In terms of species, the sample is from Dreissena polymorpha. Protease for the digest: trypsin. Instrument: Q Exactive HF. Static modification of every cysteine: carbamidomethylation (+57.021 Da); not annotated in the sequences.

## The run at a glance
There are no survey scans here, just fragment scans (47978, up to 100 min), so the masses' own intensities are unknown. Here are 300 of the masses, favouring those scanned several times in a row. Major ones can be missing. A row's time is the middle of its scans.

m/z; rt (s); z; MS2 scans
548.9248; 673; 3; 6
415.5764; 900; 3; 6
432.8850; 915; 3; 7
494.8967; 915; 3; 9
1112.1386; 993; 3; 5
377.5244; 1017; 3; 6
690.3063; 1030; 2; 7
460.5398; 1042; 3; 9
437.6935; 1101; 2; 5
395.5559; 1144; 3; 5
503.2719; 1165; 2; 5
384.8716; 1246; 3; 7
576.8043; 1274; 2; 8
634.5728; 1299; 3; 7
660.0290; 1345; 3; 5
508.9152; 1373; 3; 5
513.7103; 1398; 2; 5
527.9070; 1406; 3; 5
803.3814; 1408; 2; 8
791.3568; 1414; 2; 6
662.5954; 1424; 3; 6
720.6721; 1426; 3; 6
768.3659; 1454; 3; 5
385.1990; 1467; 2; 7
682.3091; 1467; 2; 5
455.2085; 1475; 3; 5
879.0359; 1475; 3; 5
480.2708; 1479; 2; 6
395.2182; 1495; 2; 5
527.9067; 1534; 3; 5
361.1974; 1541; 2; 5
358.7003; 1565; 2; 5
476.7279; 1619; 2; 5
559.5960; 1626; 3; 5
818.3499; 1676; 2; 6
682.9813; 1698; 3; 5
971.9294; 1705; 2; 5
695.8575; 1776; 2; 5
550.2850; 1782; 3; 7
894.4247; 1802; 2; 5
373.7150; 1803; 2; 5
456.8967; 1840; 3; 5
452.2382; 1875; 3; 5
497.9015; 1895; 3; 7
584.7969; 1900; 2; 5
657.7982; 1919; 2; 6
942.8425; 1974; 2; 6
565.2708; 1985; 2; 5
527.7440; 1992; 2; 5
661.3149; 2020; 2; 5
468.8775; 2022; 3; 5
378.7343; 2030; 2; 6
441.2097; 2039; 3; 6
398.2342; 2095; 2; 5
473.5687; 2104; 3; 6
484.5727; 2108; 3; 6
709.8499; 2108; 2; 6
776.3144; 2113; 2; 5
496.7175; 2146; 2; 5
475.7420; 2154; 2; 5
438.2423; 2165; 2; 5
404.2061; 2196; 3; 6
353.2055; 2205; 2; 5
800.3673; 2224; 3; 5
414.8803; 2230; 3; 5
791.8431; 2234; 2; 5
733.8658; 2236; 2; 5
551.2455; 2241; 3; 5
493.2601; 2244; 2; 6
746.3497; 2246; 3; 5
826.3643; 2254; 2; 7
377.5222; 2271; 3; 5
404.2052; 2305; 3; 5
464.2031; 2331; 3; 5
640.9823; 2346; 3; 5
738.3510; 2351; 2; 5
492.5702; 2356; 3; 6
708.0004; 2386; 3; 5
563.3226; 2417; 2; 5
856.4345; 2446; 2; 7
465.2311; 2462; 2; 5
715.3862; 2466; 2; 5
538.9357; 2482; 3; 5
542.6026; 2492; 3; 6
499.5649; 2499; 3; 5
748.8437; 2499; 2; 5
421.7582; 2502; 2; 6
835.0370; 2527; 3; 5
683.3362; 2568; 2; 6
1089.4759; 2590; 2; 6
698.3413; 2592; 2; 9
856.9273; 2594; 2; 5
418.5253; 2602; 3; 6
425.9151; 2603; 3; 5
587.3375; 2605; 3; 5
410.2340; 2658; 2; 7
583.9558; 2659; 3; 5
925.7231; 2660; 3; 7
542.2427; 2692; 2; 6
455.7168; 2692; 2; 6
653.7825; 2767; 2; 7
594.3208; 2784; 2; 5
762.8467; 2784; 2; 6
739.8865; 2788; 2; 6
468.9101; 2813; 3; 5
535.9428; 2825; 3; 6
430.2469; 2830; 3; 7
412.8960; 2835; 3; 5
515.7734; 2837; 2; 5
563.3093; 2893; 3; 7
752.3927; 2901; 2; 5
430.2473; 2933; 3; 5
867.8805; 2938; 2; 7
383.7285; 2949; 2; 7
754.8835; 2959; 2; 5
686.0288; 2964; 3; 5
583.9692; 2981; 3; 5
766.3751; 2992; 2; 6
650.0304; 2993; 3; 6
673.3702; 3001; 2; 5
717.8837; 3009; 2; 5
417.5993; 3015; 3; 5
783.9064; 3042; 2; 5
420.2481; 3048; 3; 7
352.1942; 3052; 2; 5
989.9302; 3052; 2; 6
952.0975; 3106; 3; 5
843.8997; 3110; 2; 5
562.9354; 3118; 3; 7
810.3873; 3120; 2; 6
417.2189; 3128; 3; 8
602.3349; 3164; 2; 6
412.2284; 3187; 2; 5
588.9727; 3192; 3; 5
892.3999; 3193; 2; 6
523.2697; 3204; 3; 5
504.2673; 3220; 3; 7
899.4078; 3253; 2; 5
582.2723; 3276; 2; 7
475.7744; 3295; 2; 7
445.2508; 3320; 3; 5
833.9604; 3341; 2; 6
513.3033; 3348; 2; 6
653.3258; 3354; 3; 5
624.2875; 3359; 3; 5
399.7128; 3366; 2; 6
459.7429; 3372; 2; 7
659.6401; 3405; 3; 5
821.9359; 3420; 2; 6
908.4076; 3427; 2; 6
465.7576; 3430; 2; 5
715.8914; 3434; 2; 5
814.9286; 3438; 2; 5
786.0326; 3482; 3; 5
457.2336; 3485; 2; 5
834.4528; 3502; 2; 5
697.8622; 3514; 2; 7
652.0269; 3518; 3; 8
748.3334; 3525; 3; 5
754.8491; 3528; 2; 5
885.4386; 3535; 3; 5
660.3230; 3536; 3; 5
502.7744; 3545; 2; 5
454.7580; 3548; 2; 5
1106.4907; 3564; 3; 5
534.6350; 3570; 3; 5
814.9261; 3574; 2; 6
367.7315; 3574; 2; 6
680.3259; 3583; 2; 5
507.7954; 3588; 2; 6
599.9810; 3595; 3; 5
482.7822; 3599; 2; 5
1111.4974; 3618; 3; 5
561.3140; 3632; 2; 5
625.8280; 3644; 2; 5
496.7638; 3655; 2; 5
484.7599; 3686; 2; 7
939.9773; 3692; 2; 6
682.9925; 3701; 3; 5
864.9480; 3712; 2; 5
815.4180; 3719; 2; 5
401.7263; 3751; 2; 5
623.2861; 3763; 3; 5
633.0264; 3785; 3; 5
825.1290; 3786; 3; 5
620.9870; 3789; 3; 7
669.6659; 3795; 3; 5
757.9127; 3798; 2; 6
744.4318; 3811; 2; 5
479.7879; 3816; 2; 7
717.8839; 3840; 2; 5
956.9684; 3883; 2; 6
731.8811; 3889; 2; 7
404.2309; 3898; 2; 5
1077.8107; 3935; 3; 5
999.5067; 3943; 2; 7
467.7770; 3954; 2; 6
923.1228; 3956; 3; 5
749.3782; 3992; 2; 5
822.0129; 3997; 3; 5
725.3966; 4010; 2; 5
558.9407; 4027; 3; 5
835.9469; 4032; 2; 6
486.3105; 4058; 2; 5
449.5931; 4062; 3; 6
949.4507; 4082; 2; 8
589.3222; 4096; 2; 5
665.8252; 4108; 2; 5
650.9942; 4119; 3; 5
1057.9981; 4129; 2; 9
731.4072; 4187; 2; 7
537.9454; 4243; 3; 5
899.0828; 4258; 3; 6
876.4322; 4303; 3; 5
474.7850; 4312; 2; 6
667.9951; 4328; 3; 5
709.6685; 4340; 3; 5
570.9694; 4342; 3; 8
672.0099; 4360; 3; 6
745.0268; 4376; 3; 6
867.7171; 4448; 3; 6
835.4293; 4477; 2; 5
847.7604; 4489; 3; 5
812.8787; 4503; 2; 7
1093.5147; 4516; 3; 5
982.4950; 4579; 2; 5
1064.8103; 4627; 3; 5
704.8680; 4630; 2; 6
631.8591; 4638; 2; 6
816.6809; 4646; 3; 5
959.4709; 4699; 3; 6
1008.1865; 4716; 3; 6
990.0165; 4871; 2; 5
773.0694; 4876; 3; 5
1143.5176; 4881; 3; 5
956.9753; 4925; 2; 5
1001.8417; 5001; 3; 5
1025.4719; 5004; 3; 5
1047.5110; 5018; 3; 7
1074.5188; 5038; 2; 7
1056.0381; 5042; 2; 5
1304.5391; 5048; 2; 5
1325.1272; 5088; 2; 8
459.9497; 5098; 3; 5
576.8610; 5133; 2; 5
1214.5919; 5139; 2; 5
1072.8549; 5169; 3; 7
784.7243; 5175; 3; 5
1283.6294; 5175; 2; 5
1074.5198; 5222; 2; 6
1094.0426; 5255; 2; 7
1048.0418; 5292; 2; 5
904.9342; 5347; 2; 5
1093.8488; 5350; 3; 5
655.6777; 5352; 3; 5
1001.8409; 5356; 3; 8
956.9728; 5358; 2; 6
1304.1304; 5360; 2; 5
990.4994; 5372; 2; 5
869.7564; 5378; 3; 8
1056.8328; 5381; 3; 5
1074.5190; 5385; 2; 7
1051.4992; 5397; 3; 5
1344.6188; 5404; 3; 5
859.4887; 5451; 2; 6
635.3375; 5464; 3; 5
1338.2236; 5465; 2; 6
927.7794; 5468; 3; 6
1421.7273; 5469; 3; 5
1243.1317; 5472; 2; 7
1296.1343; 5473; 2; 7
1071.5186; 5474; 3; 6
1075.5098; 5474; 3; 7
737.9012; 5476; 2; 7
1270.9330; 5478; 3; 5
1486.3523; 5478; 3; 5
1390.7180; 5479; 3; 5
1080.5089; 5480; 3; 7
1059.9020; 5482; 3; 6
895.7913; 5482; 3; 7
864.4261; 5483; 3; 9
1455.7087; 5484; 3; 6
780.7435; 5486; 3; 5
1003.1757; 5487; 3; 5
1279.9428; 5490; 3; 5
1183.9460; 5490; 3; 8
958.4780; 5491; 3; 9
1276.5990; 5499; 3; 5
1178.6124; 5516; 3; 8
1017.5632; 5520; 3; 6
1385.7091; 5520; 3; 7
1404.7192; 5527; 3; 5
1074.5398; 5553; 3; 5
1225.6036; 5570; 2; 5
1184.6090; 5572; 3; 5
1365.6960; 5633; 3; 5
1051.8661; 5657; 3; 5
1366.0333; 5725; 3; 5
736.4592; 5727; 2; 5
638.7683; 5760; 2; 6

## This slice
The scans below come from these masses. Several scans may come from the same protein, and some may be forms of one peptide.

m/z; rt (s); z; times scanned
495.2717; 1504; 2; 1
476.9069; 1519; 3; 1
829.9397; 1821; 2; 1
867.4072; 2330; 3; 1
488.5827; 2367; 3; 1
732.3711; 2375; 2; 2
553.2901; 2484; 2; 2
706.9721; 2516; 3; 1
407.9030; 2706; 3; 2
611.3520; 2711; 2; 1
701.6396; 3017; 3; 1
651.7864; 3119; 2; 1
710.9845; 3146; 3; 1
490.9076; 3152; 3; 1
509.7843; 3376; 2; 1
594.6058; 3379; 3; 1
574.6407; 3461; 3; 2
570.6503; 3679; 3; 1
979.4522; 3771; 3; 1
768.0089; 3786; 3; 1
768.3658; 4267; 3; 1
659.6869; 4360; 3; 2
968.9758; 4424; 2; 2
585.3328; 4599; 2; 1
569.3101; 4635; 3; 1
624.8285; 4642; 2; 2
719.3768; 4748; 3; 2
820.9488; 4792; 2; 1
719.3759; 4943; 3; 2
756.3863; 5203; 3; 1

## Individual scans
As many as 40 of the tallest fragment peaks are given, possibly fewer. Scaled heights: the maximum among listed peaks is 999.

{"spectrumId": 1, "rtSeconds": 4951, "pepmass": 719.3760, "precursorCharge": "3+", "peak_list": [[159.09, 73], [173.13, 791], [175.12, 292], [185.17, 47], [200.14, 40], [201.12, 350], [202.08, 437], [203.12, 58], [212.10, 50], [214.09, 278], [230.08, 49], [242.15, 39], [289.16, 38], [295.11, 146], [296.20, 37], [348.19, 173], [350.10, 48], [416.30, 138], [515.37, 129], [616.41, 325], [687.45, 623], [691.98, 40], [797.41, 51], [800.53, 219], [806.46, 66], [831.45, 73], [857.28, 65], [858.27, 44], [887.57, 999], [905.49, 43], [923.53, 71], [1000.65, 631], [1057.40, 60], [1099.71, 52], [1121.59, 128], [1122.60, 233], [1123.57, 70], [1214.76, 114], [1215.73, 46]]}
Putative IDs:
1. SLFMSDMN(deam)DVKSIATVIKR	favoured, 75%
2. SLFMSDMNDVKSIATVIKR picked at isotope +1	outside chance, 10%
A deamidated peptide is hard to tell from a heavier isotope of the unmodified one.
Fragment annotation (first sequence):
175.12,y1
416.30,y3
515.37,y4
616.41,y5
687.45,y6
800.53,y7
887.57,y8
201.12,b2
348.19,b3
200.14,y3-NH3++
173.13,a2

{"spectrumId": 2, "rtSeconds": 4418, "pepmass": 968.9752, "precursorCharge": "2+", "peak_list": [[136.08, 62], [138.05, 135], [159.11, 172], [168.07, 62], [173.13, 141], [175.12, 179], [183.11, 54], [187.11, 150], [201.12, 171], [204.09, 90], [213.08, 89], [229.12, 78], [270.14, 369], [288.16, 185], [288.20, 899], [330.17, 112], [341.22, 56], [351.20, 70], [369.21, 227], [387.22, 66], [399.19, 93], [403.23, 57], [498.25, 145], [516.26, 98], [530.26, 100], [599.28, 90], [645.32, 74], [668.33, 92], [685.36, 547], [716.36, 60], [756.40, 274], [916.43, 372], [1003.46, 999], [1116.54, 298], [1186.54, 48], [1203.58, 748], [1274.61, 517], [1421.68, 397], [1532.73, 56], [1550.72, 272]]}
Putative IDs: not identified

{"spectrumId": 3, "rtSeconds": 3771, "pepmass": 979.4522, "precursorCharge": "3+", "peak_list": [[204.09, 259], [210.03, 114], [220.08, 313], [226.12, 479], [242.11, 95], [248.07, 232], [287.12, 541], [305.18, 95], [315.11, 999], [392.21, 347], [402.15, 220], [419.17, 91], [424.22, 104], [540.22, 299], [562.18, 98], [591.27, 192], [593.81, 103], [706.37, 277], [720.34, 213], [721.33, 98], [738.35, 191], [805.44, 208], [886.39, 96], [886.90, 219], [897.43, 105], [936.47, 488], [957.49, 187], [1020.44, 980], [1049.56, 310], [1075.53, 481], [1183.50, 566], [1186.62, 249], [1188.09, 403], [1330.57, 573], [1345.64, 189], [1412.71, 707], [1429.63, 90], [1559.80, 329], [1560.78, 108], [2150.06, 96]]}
Putative IDs:
1. CSPGCPQPDYSKFPEHLMVNSISSAK	secure, 99%
Fragment annotation:
305.18,y3
392.21,y4
706.37,y7
805.44,y8
936.47,y9
1049.56,y10
1186.62,y11
593.81,y11++
1412.71,y13
1559.80,y14
2150.06,y19
1075.53,y19++
1188.09,y21++
248.07,b2
402.15,b4
562.18,b5
220.08,a2
226.12,int(PQ)
242.11,int(SPG)
315.11,int(PGC)
540.22,int(PGCPQ)
591.27,int(PDYSK)
738.35,int(PDYSKF)
Likely interfering peptide: SVPGSTVFYPSDAVSCER, charge 2, m/z 979.45; its peaks: y6 721.33, y9 1020.44, y10 1183.50, y11 1330.57, y12 1429.63

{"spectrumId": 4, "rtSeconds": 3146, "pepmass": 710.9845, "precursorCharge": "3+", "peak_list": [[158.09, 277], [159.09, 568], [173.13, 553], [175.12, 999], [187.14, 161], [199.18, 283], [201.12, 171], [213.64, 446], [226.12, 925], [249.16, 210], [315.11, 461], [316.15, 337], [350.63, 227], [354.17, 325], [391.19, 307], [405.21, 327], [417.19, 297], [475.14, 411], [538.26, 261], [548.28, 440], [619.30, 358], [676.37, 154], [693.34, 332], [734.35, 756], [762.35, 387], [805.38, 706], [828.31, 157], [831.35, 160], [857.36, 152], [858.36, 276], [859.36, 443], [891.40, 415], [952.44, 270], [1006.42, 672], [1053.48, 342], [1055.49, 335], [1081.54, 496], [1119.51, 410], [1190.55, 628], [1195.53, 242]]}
Putative IDs:
1. CPGCPQQLALDESHFSER	secure, 99%
Fragment annotation:
175.12,y1
391.19,y3
538.26,y4
762.35,y6
891.40,y7
1006.42,y8
1119.51,y9
1190.55,y10
315.11,b3
475.14,b4
828.31,b7
158.09,y1-NH3
354.17,int(PQQ)

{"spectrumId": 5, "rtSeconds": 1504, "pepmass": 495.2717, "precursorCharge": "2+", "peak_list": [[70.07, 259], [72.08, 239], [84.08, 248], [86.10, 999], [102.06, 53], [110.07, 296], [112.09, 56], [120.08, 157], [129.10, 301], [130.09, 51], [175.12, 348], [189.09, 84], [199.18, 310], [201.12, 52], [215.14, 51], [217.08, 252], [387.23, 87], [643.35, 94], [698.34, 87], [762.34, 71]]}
Putative IDs: no confident match

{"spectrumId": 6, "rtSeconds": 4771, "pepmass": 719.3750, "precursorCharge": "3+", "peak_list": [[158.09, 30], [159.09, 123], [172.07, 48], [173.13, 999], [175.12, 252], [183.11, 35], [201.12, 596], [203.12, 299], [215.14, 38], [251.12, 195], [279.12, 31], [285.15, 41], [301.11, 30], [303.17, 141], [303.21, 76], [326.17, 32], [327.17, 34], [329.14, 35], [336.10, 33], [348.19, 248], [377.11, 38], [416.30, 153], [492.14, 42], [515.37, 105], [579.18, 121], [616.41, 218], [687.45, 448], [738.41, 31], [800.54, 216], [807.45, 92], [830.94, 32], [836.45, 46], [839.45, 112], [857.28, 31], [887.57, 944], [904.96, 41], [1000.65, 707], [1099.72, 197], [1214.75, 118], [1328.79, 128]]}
Putative IDs:
1. SLFMSDMN(deam)DVKSIATVIKR	favoured, 75%
Fragment annotation:
175.12,y1
303.21,y2
416.30,y3
515.37,y4
616.41,y5
687.45,y6
800.54,y7
887.57,y8
738.41,y13++
839.45,y15++
904.96,y16++
201.12,b2
348.19,b3
158.09,y1-NH3
830.94,y15-NH3++
183.11,b2-H2O
173.13,a2
251.12,int(FM-CO)
279.12,int(FM)

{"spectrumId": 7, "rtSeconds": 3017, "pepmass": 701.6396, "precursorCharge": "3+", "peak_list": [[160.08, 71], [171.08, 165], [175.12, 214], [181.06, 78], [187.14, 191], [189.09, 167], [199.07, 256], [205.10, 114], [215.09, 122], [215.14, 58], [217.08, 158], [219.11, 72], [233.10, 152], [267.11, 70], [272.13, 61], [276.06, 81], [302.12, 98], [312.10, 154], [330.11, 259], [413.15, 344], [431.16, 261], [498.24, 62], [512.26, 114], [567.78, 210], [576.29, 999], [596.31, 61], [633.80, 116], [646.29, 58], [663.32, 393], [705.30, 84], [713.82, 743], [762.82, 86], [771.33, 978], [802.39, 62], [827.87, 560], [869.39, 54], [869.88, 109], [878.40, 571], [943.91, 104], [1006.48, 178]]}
Putative IDs:
1. ESMTLDCDQGFRPYNNR	secure, 99%
Fragment annotation:
175.12,y1
663.32,y5
512.26,y8++
576.29,y9++
633.80,y10++
713.82,y11++
771.33,y12++
827.87,y13++
878.40,y14++
943.91,y15++
217.08,b2
272.13,y2-NH3
646.29,y5-NH3
802.39,y6-NH3
1006.48,y8-NH3
567.78,y9-NH3++
705.30,y11-NH3++
762.82,y12-NH3++
869.39,y14-H2O++
869.88,y14-NH3++
199.07,b2-H2O
330.11,b3-H2O
431.16,b4-H2O
189.09,a2
187.14,int(TL-CO)
205.10,int(MT-CO)
215.09,int(MT-H2O)
215.14,int(TL)
233.10,int(MT)
276.06,int(DC)

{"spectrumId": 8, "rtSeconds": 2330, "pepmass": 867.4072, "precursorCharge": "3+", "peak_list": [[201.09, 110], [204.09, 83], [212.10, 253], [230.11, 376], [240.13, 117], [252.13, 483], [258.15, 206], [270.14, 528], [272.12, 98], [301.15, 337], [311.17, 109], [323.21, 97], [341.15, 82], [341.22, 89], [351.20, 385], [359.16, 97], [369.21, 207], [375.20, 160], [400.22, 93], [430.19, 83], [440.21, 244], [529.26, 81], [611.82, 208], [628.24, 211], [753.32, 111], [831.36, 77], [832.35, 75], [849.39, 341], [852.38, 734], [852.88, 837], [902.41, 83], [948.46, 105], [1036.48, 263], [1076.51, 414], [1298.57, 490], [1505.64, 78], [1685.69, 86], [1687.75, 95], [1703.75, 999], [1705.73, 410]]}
Putative IDs:
1. VASAAEPATVPTGPCDGAVGECKGNGK	probable, 90%
Fragment annotation:
375.20,y4
849.39,y8
948.46,y9
1076.51,y11
1505.64,y15
753.32,y15++
1703.75,y17
852.38,y17++
1036.48,y21++
258.15,b3
400.22,b5
529.26,b6
301.15,y3-NH3
240.13,b3-H2O
311.17,b4-H2O
201.09,int(AE)
212.10,int(ASA-H2O)
230.11,int(ASA)
252.13,int(PAT-H2O)
270.14,int(PAT)
272.12,int(AAE)
359.16,int(SAAE)
369.21,int(PATV)
628.24,int(PTGPCD)
852.88,y17++ isotope

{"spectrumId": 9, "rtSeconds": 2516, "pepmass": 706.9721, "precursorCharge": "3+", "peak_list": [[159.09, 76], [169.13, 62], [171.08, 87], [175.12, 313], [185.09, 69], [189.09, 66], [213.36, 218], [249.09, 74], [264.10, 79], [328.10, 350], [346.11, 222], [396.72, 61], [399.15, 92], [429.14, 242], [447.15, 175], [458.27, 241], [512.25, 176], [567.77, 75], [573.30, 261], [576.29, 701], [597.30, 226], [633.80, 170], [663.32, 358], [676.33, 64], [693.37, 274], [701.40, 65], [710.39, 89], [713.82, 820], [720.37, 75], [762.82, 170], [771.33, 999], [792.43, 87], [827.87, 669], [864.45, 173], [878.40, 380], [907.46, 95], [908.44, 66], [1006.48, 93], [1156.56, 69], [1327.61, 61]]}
Against scan 7, the neutral mass is about 16.00 Da heavier. Shared peaks include that scan's y1, y5, y9++, y10++, y11++, y12++, y13++ and y14++.
Putative IDs:
1. ESM(ox)TLDCDQGFRPYNNR	secure, 99%
Fragment annotation:
175.12,y1
663.32,y5
576.29,y9++
633.80,y10++
713.82,y11++
771.33,y12++
827.87,y13++
878.40,y14++
1006.48,y8-NH3
567.77,y9-NH3++
762.82,y12-NH3++
346.11,b3-H2O
447.15,b4-H2O
189.09,a2

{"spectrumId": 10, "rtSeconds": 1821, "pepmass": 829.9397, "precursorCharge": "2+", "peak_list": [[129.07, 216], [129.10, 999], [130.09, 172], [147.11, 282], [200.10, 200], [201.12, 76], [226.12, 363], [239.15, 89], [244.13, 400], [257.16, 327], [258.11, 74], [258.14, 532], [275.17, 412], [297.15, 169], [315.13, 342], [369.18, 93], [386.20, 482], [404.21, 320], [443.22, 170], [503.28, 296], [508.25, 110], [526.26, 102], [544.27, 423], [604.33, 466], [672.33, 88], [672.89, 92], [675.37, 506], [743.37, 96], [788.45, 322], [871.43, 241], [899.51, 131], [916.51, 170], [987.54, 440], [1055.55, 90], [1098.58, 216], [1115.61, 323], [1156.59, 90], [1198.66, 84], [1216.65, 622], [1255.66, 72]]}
Putative IDs:
1. GAADKTQAQIATVEQK	secure, 99%
Fragment annotation:
147.11,y1
275.17,y2
404.21,y3
503.28,y4
604.33,y5
675.37,y6
788.45,y7
916.51,y8
987.54,y9
1115.61,y10
1216.65,y11
672.89,y12++
129.07,b2
200.10,b3
315.13,b4
443.22,b5
544.27,b6
672.33,b7
743.37,b8
871.43,b9
1055.55,b11
1156.59,b12
1255.66,b13
129.10,y1-H2O
130.09,y1-NH3
257.16,y2-H2O
258.14,y2-NH3
386.20,y3-H2O
1098.58,y10-NH3
526.26,b6-H2O
201.12,int(TV)
244.13,int(DK)

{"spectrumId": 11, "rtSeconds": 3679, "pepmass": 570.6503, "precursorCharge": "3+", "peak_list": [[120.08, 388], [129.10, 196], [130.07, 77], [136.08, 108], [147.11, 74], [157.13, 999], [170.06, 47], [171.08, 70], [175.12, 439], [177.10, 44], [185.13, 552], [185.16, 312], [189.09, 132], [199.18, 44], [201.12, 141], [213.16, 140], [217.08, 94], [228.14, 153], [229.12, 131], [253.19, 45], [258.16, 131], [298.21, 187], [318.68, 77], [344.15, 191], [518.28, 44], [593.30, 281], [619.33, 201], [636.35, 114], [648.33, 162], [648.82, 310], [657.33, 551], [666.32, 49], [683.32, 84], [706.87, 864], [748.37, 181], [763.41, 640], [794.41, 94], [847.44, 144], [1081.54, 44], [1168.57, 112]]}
Putative IDs:
1. AIIVQSSFVETGFRR	probable, 90%
Fragment annotation:
175.12,y1
636.35,y5
318.68,y5++
593.30,y10++
657.33,y11++
706.87,y12++
763.41,y13++
185.13,b2
298.21,b3
518.28,y4-NH3
619.33,y5-NH3
748.37,y6-NH3
847.44,y7-NH3
1081.54,y9-NH3
1168.57,y10-NH3
648.33,y11-H2O++
648.82,y11-NH3++
157.13,a2
185.16,int(IV-CO)
201.12,int(VE-CO)
213.16,int(IV)
228.14,int(VQ)
229.12,int(VE)
120.08,immonium F

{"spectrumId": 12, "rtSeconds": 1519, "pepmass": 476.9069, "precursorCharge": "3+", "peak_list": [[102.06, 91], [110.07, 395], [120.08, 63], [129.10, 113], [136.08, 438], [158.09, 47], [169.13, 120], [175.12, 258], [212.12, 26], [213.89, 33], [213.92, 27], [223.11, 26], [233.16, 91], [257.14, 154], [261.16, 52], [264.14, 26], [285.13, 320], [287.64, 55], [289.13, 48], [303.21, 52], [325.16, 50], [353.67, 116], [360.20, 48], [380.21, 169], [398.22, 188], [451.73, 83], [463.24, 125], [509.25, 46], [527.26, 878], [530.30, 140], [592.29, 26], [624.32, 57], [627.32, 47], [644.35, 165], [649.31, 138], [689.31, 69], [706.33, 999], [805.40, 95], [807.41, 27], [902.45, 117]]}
Putative IDs: unknown

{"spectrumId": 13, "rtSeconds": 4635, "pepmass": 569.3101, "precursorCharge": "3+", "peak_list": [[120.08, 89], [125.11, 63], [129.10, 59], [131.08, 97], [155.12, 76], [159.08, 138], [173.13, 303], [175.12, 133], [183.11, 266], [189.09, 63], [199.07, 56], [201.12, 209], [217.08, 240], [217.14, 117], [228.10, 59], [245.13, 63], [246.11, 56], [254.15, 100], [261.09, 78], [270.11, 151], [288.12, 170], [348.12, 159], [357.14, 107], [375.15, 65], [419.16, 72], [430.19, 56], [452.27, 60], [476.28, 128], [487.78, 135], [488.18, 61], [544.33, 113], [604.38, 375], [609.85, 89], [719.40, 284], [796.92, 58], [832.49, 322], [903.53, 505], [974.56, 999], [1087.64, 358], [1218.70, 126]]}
Putative IDs:
1. LSASEMIAALN(deam)KTSLR	secure, 99%
Fragment annotation:
175.12,y1
476.28,y4
604.38,y5
719.40,y6
832.49,y7
903.53,y8
452.27,y8++
974.56,y9
487.78,y9++
1087.64,y10
544.33,y10++
1218.70,y11
609.85,y11++
796.92,y15++
201.12,b2
183.11,b2-H2O
254.15,b3-H2O
173.13,a2
131.08,int(SA-CO)
159.08,int(SA)
189.09,int(TS)
199.07,int(SE-H2O)
217.08,int(SE)
217.14,int(MI-CO)
228.10,int(SAS-H2O)
245.13,int(MI)
246.11,int(SAS)
261.09,int(EM)
270.11,int(ASE-H2O)
288.12,int(ASE)
348.12,int(SEM)
375.15,int(SASE)
419.16,int(ASEM)

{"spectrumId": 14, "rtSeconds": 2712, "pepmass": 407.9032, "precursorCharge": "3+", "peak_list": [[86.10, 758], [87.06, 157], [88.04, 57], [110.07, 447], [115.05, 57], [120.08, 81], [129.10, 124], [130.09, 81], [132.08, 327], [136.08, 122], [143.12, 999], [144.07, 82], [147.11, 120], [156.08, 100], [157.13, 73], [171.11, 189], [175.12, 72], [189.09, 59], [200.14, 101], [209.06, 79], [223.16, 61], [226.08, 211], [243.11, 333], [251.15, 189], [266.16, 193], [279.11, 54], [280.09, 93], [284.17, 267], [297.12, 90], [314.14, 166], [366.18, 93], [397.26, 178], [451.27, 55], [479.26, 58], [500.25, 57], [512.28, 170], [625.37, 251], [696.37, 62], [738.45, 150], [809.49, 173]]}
Putative IDs:
1. AVNQALLDLHK	secure, 99%
Fragment annotation:
147.11,y1
284.17,y2
397.26,y3
512.28,y4
625.37,y5
738.45,y6
809.49,y7
171.11,b2
129.10,y1-H2O
130.09,y1-NH3
266.16,y2-H2O
143.12,a2
223.16,int(LH-CO)
243.11,int(NQ)
251.15,int(LH)
314.14,int(NQA)
366.18,int(DLH)
479.26,int(LDLH)
86.10,immonium L/I
87.06,immonium N
88.04,immonium D
110.07,immonium H

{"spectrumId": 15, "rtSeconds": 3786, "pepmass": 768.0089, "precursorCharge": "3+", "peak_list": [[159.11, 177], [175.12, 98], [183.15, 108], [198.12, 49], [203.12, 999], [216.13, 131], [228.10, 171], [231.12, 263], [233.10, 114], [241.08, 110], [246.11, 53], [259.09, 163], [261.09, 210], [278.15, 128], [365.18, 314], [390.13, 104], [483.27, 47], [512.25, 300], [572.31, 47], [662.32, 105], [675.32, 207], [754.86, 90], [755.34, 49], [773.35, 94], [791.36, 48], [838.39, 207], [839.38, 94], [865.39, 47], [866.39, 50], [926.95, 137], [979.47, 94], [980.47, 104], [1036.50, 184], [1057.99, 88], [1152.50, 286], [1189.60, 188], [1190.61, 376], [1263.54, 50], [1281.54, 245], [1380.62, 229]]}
Putative IDs:
1. VMEEMSSKVEGEQFYFSM(ox)K	probable, 85%
Fragment annotation:
838.39,y6
1152.50,y9
1281.54,y10
1380.62,y11
754.86,y12++
231.12,b2
1263.54,y10-H2O
203.12,a2
390.13,int(MEE)

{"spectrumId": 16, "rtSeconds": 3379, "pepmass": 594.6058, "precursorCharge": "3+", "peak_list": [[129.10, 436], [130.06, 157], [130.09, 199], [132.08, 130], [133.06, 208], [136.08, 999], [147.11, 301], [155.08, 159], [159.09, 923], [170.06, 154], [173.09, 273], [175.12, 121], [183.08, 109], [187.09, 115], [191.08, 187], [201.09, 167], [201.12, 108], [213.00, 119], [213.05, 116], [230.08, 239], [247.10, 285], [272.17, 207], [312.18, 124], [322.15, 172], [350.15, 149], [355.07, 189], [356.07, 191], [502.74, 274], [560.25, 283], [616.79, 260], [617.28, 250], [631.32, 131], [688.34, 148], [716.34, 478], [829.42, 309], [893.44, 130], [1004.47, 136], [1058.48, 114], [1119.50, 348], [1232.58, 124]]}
Putative IDs:
1. EAYWIDCGRPGGSWK	probable, 90%
Fragment annotation:
147.11,y1
631.32,y6
1004.47,y9
502.74,y9++
1119.50,y10
560.25,y10++
1232.58,y11
616.79,y11++
201.09,b2
129.10,y1-H2O
130.09,y1-NH3
183.08,b2-H2O
173.09,a2
155.08,int(PG)
322.15,int(YW-CO)
350.15,int(YW)
136.08,immonium Y
159.09,immonium W

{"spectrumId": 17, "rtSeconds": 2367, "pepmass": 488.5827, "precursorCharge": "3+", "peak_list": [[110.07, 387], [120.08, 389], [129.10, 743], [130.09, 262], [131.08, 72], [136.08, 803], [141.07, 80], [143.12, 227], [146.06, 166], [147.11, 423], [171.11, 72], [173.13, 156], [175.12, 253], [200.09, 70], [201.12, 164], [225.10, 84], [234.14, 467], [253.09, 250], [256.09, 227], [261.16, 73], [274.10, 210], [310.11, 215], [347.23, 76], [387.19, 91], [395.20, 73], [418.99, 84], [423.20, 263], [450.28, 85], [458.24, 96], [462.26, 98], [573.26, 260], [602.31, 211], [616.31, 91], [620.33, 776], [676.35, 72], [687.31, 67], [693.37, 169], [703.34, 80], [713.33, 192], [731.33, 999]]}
Putative IDs:
1. DSRVDTGLGTDISK	secure, 99%
Fragment annotation:
147.11,y1
234.14,y2
347.23,y3
462.26,y4
620.33,y6
458.24,b4
573.26,b5
731.33,b7
129.10,y1-H2O
130.09,y1-NH3
602.31,y6-H2O
713.33,b7-H2O
703.34,a7
143.12,int(GL-CO)
171.11,int(GL)
173.13,int(IS-CO)
201.12,int(IS)
256.09,int(DTG-H2O)
274.10,int(DTG)
387.19,int(DTGL)

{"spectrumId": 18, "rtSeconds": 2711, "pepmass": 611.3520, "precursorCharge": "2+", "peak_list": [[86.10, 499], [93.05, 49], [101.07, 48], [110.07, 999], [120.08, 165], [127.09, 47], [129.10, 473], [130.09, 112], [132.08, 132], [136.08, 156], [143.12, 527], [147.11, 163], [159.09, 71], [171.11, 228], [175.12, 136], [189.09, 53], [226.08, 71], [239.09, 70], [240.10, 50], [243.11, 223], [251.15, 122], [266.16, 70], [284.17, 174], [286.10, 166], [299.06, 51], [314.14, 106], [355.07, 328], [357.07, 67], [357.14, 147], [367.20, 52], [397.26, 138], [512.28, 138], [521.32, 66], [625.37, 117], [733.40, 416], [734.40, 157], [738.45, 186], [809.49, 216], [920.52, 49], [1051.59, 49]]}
The same neutral mass as scan 14, in a different charge state and at about the same time. The peaks in common include scan 14's b2, y1, y2, y3, y4, y5, y6 and y7.
Putative IDs:
1. AVNQALLDLHK	secure, 99%
Fragment annotation:
147.11,y1
284.17,y2
397.26,y3
512.28,y4
625.37,y5
738.45,y6
809.49,y7
1051.59,y9
171.11,b2
129.10,y1-H2O
130.09,y1-NH3
266.16,y2-H2O
920.52,b9-H2O
143.12,a2
243.11,int(NQ)
251.15,int(LH)
314.14,int(NQA)
86.10,immonium L/I
101.07,immonium Q
110.07,immonium H

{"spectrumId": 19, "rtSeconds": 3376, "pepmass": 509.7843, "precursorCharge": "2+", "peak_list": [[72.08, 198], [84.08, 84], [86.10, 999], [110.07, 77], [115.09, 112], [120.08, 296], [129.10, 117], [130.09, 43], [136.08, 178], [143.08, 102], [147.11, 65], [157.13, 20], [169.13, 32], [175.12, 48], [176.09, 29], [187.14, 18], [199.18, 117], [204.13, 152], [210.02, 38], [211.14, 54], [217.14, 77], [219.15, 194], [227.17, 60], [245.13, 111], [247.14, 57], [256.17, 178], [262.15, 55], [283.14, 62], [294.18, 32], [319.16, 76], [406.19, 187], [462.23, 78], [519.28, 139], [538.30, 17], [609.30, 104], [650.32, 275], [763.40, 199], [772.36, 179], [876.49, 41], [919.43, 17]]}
Putative IDs:
1. AAIIMLSDGK	secure, 99%
Fragment annotation:
147.11,y1
204.13,y2
319.16,y3
406.19,y4
519.28,y5
650.32,y6
763.40,y7
876.49,y8
143.08,b2
256.17,b3
129.10,y1-H2O
130.09,y1-NH3
115.09,a2
199.18,int(II-CO)
217.14,int(IM-CO)
227.17,int(II)
245.13,int(IM)
84.08,immonium K-NH3
86.10,immonium L/I

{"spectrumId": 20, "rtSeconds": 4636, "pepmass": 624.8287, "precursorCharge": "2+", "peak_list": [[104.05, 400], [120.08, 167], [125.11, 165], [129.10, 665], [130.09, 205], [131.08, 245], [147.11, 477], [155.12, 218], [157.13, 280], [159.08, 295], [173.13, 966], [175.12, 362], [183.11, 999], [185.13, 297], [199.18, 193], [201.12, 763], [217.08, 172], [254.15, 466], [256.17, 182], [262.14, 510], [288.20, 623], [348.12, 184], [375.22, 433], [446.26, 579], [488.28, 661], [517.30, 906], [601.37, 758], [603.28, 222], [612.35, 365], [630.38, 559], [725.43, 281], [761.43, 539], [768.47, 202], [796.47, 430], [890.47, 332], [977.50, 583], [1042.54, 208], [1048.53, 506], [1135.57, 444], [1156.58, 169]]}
Relative to scan 13, this peptide measures about 457.27 Da lighter. Shared peaks include that scan's b2. Moved by the same mass: scan 13's y5 to 147.11 (y1 here), y6 to 262.14 (y2 here), y7 to 375.22 (y3 here), y8 to 446.26 (y4 here), y9 to 517.30 (y5 here).
Putative IDs:
1. LSASEMIAALN(deam)K	secure, 99%
Fragment annotation:
147.11,y1
262.14,y2
375.22,y3
446.26,y4
517.30,y5
630.38,y6
761.43,y7
890.47,y8
977.50,y9
1048.53,y10
1135.57,y11
201.12,b2
129.10,y1-H2O
130.09,y1-NH3
183.11,b2-H2O
254.15,b3-H2O
173.13,a2
131.08,int(SA-CO)
157.13,int(IA-CO)
159.08,int(SA)
185.13,int(IA)
217.08,int(SE)
256.17,int(IAA)
348.12,int(SEM)
104.05,immonium M

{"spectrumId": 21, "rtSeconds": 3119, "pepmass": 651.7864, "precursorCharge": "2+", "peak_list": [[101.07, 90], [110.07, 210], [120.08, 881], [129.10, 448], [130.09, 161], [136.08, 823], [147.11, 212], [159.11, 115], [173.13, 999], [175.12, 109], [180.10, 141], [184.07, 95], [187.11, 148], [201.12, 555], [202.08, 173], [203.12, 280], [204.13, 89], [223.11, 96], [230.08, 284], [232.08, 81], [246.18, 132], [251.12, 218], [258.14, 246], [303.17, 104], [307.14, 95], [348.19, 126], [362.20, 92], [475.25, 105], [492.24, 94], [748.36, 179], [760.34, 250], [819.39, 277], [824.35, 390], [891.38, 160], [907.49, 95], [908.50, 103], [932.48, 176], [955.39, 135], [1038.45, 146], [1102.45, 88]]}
Putative IDs:
1. SLFMSDM(ox)NDVK	secure, 99%
Fragment annotation:
147.11,y1
246.18,y2
475.25,y4
824.35,y7
955.39,y8
1102.45,y9
201.12,b2
348.19,b3
129.10,y1-H2O
130.09,y1-NH3
760.34,y7-CH4SO
891.38,y8-CH4SO
1038.45,y9-CH4SO
173.13,a2
202.08,int(ND-CO)
230.08,int(ND)
120.08,immonium F
Likely interfering peptide: SVALLAGSNDVTR, charge 2, m/z 651.85; its peaks: y1 175.12, b2 187.11, b3 258.14, y7 748.36, y8 819.39, y9 932.48

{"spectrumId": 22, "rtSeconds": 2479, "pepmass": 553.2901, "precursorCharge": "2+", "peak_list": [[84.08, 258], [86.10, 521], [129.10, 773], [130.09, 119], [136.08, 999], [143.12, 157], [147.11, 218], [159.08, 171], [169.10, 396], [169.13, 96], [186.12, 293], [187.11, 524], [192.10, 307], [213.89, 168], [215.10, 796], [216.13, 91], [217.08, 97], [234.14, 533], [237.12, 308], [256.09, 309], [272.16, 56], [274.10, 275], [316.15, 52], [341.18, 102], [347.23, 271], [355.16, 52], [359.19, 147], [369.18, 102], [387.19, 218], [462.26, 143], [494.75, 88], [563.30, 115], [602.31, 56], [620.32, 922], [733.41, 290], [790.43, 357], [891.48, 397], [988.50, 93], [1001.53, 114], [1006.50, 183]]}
Against scan 17, this peptide measures about 358.16 Da lighter. The peaks in common include that scan's y1, y2, y3, y4 and y6. Moved by the same mass: scan 17's b5 to 215.10 (b2 here).
Putative IDs:
1. VDTGLGTDISK	secure, 99%
Fragment annotation:
147.11,y1
234.14,y2
347.23,y3
462.26,y4
563.30,y5
620.32,y6
733.41,y7
790.43,y8
891.48,y9
1006.50,y10
215.10,b2
316.15,b3
129.10,y1-H2O
130.09,y1-NH3
216.13,y2-H2O
602.31,y6-H2O
988.50,y10-H2O
494.75,y10-H2O++
355.16,b4-H2O
187.11,a2
159.08,int(TG)
217.08,int(DT)
256.09,int(DTG-H2O)
272.16,int(TGL)
274.10,int(DTG)
387.19,int(DTGL)
84.08,immonium K-NH3
86.10,immonium L/I

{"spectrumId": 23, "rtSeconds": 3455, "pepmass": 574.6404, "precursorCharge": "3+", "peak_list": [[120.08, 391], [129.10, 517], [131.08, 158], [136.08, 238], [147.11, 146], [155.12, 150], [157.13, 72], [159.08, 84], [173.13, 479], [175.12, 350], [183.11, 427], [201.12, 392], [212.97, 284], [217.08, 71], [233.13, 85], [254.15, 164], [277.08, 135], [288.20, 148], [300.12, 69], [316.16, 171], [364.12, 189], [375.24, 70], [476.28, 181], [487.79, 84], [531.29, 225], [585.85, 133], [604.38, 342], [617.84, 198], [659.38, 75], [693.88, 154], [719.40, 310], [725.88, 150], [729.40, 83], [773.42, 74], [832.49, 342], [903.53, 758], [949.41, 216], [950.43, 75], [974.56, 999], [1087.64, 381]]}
Compared with scan 13, the neutral mass is about 15.99 Da heavier. Recurring here: that scan's y4, y5, y6, y7, y8, y9, y9++ and y10. Moved by the same mass, divided by the ion's charge: scan 13's y11++ to 617.84.
Putative IDs:
1. LSASEM(ox)IAALN(deam)KTSLR	secure, 99%
Fragment annotation:
175.12,y1
288.20,y2
375.24,y3
476.28,y4
604.38,y5
719.40,y6
832.49,y7
903.53,y8
974.56,y9
487.79,y9++
1087.64,y10
617.84,y11++
725.88,y13++
201.12,b2
585.85,y11-CH4SO++
693.88,y13-CH4SO++
183.11,b2-H2O
254.15,b3-H2O
173.13,a2
131.08,int(SA-CO)
159.08,int(SA)
217.08,int(SE)
277.08,int(EM(ox))
364.12,int(SEM(ox))

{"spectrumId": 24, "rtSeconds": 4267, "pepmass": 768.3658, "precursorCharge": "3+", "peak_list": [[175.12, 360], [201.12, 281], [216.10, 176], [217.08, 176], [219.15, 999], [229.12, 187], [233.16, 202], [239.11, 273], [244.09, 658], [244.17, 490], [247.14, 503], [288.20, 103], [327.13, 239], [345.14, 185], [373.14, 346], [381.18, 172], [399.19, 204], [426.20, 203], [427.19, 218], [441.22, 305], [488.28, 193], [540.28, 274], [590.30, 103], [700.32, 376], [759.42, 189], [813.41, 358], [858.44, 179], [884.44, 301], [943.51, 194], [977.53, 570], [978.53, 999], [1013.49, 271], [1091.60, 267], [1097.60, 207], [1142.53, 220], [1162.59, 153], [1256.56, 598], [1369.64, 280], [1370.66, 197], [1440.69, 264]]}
Putative IDs:
1. VFIDEQMALNEEALCVHER	secure, 99%
Fragment annotation:
175.12,y1
441.22,y3
540.28,y4
700.32,y5
813.41,y6
884.44,y7
1013.49,y8
1142.53,y9
1256.56,y10
1369.64,y11
1440.69,y12
247.14,b2
219.15,a2
201.12,int(ID-CO)
216.10,int(NE-CO)
229.12,int(ID)
244.09,int(NE)
373.14,int(DEQ)

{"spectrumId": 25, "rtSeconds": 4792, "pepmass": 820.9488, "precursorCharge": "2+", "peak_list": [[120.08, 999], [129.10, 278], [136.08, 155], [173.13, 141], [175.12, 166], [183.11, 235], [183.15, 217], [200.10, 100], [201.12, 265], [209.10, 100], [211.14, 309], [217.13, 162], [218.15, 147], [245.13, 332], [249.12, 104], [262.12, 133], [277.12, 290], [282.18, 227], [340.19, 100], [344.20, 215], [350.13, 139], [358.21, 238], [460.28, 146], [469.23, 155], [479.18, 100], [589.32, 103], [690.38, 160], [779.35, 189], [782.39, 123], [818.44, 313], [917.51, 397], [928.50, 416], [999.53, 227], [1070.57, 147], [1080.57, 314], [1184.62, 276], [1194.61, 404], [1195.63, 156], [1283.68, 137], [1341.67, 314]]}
Putative IDs:
1. LPFVNAAPIEELEAK	secure, 99%
Fragment annotation:
218.15,y2
460.28,y4
589.32,y5
928.50,y8
999.53,y9
1070.57,y10
1184.62,y11
1283.68,y12
211.14,b2
358.21,b3
129.10,y1-H2O
201.12,y2-NH3
183.15,a2
282.18,int(API)
340.19,int(PIE)
344.20,int(PFV)
469.23,int(PIEE)
120.08,immonium F
Likely interfering peptide: VTVFNYVQTELTAR, charge 2, m/z 820.94; its peaks: y1 175.12, y6 690.38, y7 818.44, y8 917.51, y9 1080.57, y10 1194.61, y11 1341.67

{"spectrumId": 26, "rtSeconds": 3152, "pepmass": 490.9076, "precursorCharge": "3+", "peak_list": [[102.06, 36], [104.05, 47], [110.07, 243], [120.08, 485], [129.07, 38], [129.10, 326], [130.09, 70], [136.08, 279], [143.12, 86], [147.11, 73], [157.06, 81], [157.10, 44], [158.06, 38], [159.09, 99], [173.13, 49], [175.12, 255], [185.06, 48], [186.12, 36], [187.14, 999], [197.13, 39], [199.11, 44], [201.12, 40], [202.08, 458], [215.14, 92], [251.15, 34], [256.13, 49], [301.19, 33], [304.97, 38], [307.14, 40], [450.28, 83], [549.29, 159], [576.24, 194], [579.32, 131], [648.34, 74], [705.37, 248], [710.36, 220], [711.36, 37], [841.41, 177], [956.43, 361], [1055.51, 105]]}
Putative IDs:
1. TLSNVDMMEFKR	secure, 99%
Fragment annotation:
175.12,y1
450.28,y3
579.32,y4
710.36,y5
841.41,y6
956.43,y7
1055.51,y8
215.14,b2
197.13,b2-H2O
187.14,a2
173.13,int(LS-CO)
201.12,int(LS)
202.08,int(SN)
102.06,immonium E
104.05,immonium M
120.08,immonium F

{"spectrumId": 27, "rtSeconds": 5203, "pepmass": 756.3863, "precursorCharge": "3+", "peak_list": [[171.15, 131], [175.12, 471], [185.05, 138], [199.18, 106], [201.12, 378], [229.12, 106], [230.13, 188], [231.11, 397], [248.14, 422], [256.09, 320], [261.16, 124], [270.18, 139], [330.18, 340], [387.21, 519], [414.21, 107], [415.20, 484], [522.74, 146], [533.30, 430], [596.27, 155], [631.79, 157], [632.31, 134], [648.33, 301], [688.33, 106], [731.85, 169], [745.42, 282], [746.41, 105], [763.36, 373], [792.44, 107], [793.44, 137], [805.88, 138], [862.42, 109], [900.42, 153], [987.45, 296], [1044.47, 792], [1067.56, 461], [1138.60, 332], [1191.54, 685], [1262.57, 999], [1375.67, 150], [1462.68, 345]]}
Putative IDs:
1. QFGVLLFSIAFGSHDDTSGLR	secure, 99%
Fragment annotation:
175.12,y1
533.30,y5
648.33,y6
763.36,y7
900.42,y8
987.45,y9
1044.47,y10
522.74,y10++
1191.54,y11
596.27,y11++
1262.57,y12
631.79,y12++
1375.67,y13
688.33,y13++
1462.68,y14
731.85,y14++
414.21,b4-H2O
415.20,b4-NH3
248.14,a2
201.12,int(SI)
261.16,int(LF)
270.18,int(GVL)

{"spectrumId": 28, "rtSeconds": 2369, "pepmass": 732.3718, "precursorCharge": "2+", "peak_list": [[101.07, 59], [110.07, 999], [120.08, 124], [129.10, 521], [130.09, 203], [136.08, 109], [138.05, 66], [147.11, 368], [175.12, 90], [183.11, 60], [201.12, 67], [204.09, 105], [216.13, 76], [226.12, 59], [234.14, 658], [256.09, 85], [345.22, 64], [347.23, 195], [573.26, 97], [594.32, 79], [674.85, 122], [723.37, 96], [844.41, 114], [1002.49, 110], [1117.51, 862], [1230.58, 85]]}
Same neutral mass as scan 17, at another charge and at about the same time. The peaks in common include that scan's b5, y1, y2 and y3.
Putative IDs:
1. DSRVDTGLGTDISK	secure, 99%
Fragment annotation:
147.11,y1
234.14,y2
347.23,y3
674.85,y13++
573.26,b5
844.41,b8
1002.49,b10
1117.51,b11
1230.58,b12
129.10,y1-H2O
130.09,y1-NH3
216.13,y2-H2O
183.11,int(IS-H2O)
201.12,int(IS)

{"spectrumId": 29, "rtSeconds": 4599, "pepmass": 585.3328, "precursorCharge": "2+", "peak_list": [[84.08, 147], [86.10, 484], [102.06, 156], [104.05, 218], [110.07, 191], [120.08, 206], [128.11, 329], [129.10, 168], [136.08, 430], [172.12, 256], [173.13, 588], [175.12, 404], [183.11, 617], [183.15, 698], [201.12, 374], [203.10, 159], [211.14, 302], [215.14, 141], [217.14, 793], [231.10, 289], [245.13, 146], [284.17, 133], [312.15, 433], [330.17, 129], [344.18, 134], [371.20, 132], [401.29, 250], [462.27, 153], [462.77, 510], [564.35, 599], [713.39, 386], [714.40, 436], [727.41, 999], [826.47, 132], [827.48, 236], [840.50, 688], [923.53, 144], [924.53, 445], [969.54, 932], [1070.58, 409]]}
Putative IDs:
1. VTELYYLLR	secure, 99%
Fragment annotation:
175.12,y1
401.29,y3
564.35,y4
727.41,y5
840.50,y6
969.54,y7
1070.58,y8
201.12,b2
330.17,b3
183.11,b2-H2O
312.15,b3-H2O
173.13,a2
203.10,int(TE-CO)
231.10,int(TE)
344.18,int(TEL)
86.10,immonium L/I
102.06,immonium E
136.08,immonium Y

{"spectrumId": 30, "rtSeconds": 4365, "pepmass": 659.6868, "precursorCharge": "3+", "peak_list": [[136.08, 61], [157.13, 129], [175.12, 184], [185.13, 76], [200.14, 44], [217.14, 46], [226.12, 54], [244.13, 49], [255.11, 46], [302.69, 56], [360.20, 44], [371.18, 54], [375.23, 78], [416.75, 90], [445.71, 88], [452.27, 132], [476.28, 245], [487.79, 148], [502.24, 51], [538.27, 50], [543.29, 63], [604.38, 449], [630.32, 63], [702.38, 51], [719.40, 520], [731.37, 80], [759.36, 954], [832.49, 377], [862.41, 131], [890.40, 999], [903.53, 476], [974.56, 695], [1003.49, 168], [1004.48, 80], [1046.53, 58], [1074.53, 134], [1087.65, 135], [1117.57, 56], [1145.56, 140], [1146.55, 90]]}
Relative to scan 13, this peptide measures about 271.13 Da heavier. Shared peaks include scan 13's y5, y6, y7, y8, y8++, y9, y9++ and y10.
Putative IDs:
1. DRLSASEMIAALN(deam)KTSLR	secure, 99%
Fragment annotation:
175.12,y1
375.23,y3
476.28,y4
604.38,y5
302.69,y5++
719.40,y6
360.20,y6++
832.49,y7
416.75,y7++
903.53,y8
452.27,y8++
974.56,y9
487.79,y9++
1087.65,y10
543.29,b5
630.32,b6
759.36,b7
890.40,b8
445.71,b8++
1003.49,b9
502.24,b9++
1074.53,b10
1145.56,b11
702.38,y6-NH3
255.11,b2-NH3
371.18,b7-H2O++
731.37,a7
862.41,a8
1046.53,a10
1117.57,a11
157.13,int(IA-CO)
185.13,int(IA)
244.13,int(N(deam)K)

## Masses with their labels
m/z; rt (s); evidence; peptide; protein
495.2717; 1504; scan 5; not assigned; -
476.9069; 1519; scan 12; not assigned; -
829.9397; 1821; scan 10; GAADKTQAQIATVEQK; C1q domain-containing protein (A0A9D4DLV8)
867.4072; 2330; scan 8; VASAAEPATVPTGPCDGAVGECKGNGK; WAP domain-containing protein (A0A9D4R4U9)
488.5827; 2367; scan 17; DSRVDTGLGTDISK; Uncharacterized protein (A0A9D4FLN7)
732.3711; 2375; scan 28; DSRVDTGLGTDISK; Uncharacterized protein (A0A9D4FLN7)
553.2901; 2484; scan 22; VDTGLGTDISK; Uncharacterized protein (A0A9D4FLN7)
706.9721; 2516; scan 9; ESM(ox)TLDCDQGFRPYNNR; Uncharacterized protein (A0A9D4FLN7)
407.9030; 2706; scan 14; AVNQALLDLHK; Ferritin (A0A9D4KAD2)
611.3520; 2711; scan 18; AVNQALLDLHK; Ferritin (A0A9D4KAD2)
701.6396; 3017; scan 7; ESMTLDCDQGFRPYNNR; Uncharacterized protein (A0A9D4FLN7)
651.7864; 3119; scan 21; SLFMSDM(ox)NDVK; Uncharacterized protein (A0A9D4FLN7)
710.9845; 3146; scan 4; CPGCPQQLALDESHFSER; glucuronosyl-galactosyl-proteoglycan 4-alpha-N-acetylglucosaminyltransferase (A0A9D4KA07)
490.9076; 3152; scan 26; TLSNVDMMEFKR; glucuronosyl-galactosyl-proteoglycan 4-alpha-N-acetylglucosaminyltransferase (A0A9D4KA07)
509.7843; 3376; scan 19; AAIIMLSDGK; Uncharacterized protein (A0A9D4FLN7)
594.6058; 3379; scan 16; EAYWIDCGRPGGSWK; lysozyme (A0A9D4KC82)
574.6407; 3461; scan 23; LSASEM(ox)IAALN(deam)KTSLR; Uncharacterized protein (A0A9D4FLN7)
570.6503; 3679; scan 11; AIIVQSSFVETGFRR; glucuronosyl-galactosyl-proteoglycan 4-alpha-N-acetylglucosaminyltransferase (A0A9D4KA07)
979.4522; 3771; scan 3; CSPGCPQPDYSKFPEHLMVNSISSAK; Uncharacterized protein (A0A9D4FLN7)
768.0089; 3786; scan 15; VMEEMSSKVEGEQFYFSM(ox)K; Uncharacterized protein (A0A9D4FLN7)
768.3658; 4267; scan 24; VFIDEQMALNEEALCVHER; serine--tRNA ligase (A0A9D4MSH3)
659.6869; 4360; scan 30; DRLSASEMIAALN(deam)KTSLR; Uncharacterized protein (A0A9D4FLN7)
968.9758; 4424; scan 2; not assigned; -
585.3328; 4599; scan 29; VTELYYLLR; glucuronosyl-galactosyl-proteoglycan 4-alpha-N-acetylglucosaminyltransferase (A0A9D4KA07)
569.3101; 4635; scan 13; LSASEMIAALN(deam)KTSLR; Uncharacterized protein (A0A9D4FLN7)
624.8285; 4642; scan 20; LSASEMIAALN(deam)K; Uncharacterized protein (A0A9D4FLN7)
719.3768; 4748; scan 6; SLFMSDMN(deam)DVKSIATVIKR (uncertain); Uncharacterized protein (A0A9D4FLN7), if the peptide is right
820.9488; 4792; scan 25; LPFVNAAPIEELEAK; serine--tRNA ligase (A0A9D4MSH3)
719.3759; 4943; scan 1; SLFMSDMN(deam)DVKSIATVIKR (uncertain); Uncharacterized protein (A0A9D4FLN7)
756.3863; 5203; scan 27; QFGVLLFSIAFGSHDDTSGLR; Uncharacterized protein (A0A9D4FLN7)

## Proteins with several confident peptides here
- Scans 1, 3, 7, 9, 13, 15, 17, 19, 20, 21, 22, 23, 27, 28 and 30: 12 peptides of Uncharacterized protein (DPMN_154730, A0A9D4FLN7). These scans cover residues 108-133, 249-265, 410-428, 514-545, 567-576 and 593-632 of its 641 residues. Scan 6 may belong here too.
- Scans 4, 11, 26 and 29: 4 peptides of glucuronosyl-galactosyl-proteoglycan 4-alpha-N-acetylglucosaminyltransferase (DPMN_109027, A0A9D4KA07). These scans cover residues 298-312, 518-538 and 884-901 of its 944 residues.
- Scans 24 and 25: 2 peptides of serine--tRNA ligase (DPMN_004336, A0A9D4MSH3). These scans cover residues 109-127 and 467-481 of its 515 residues.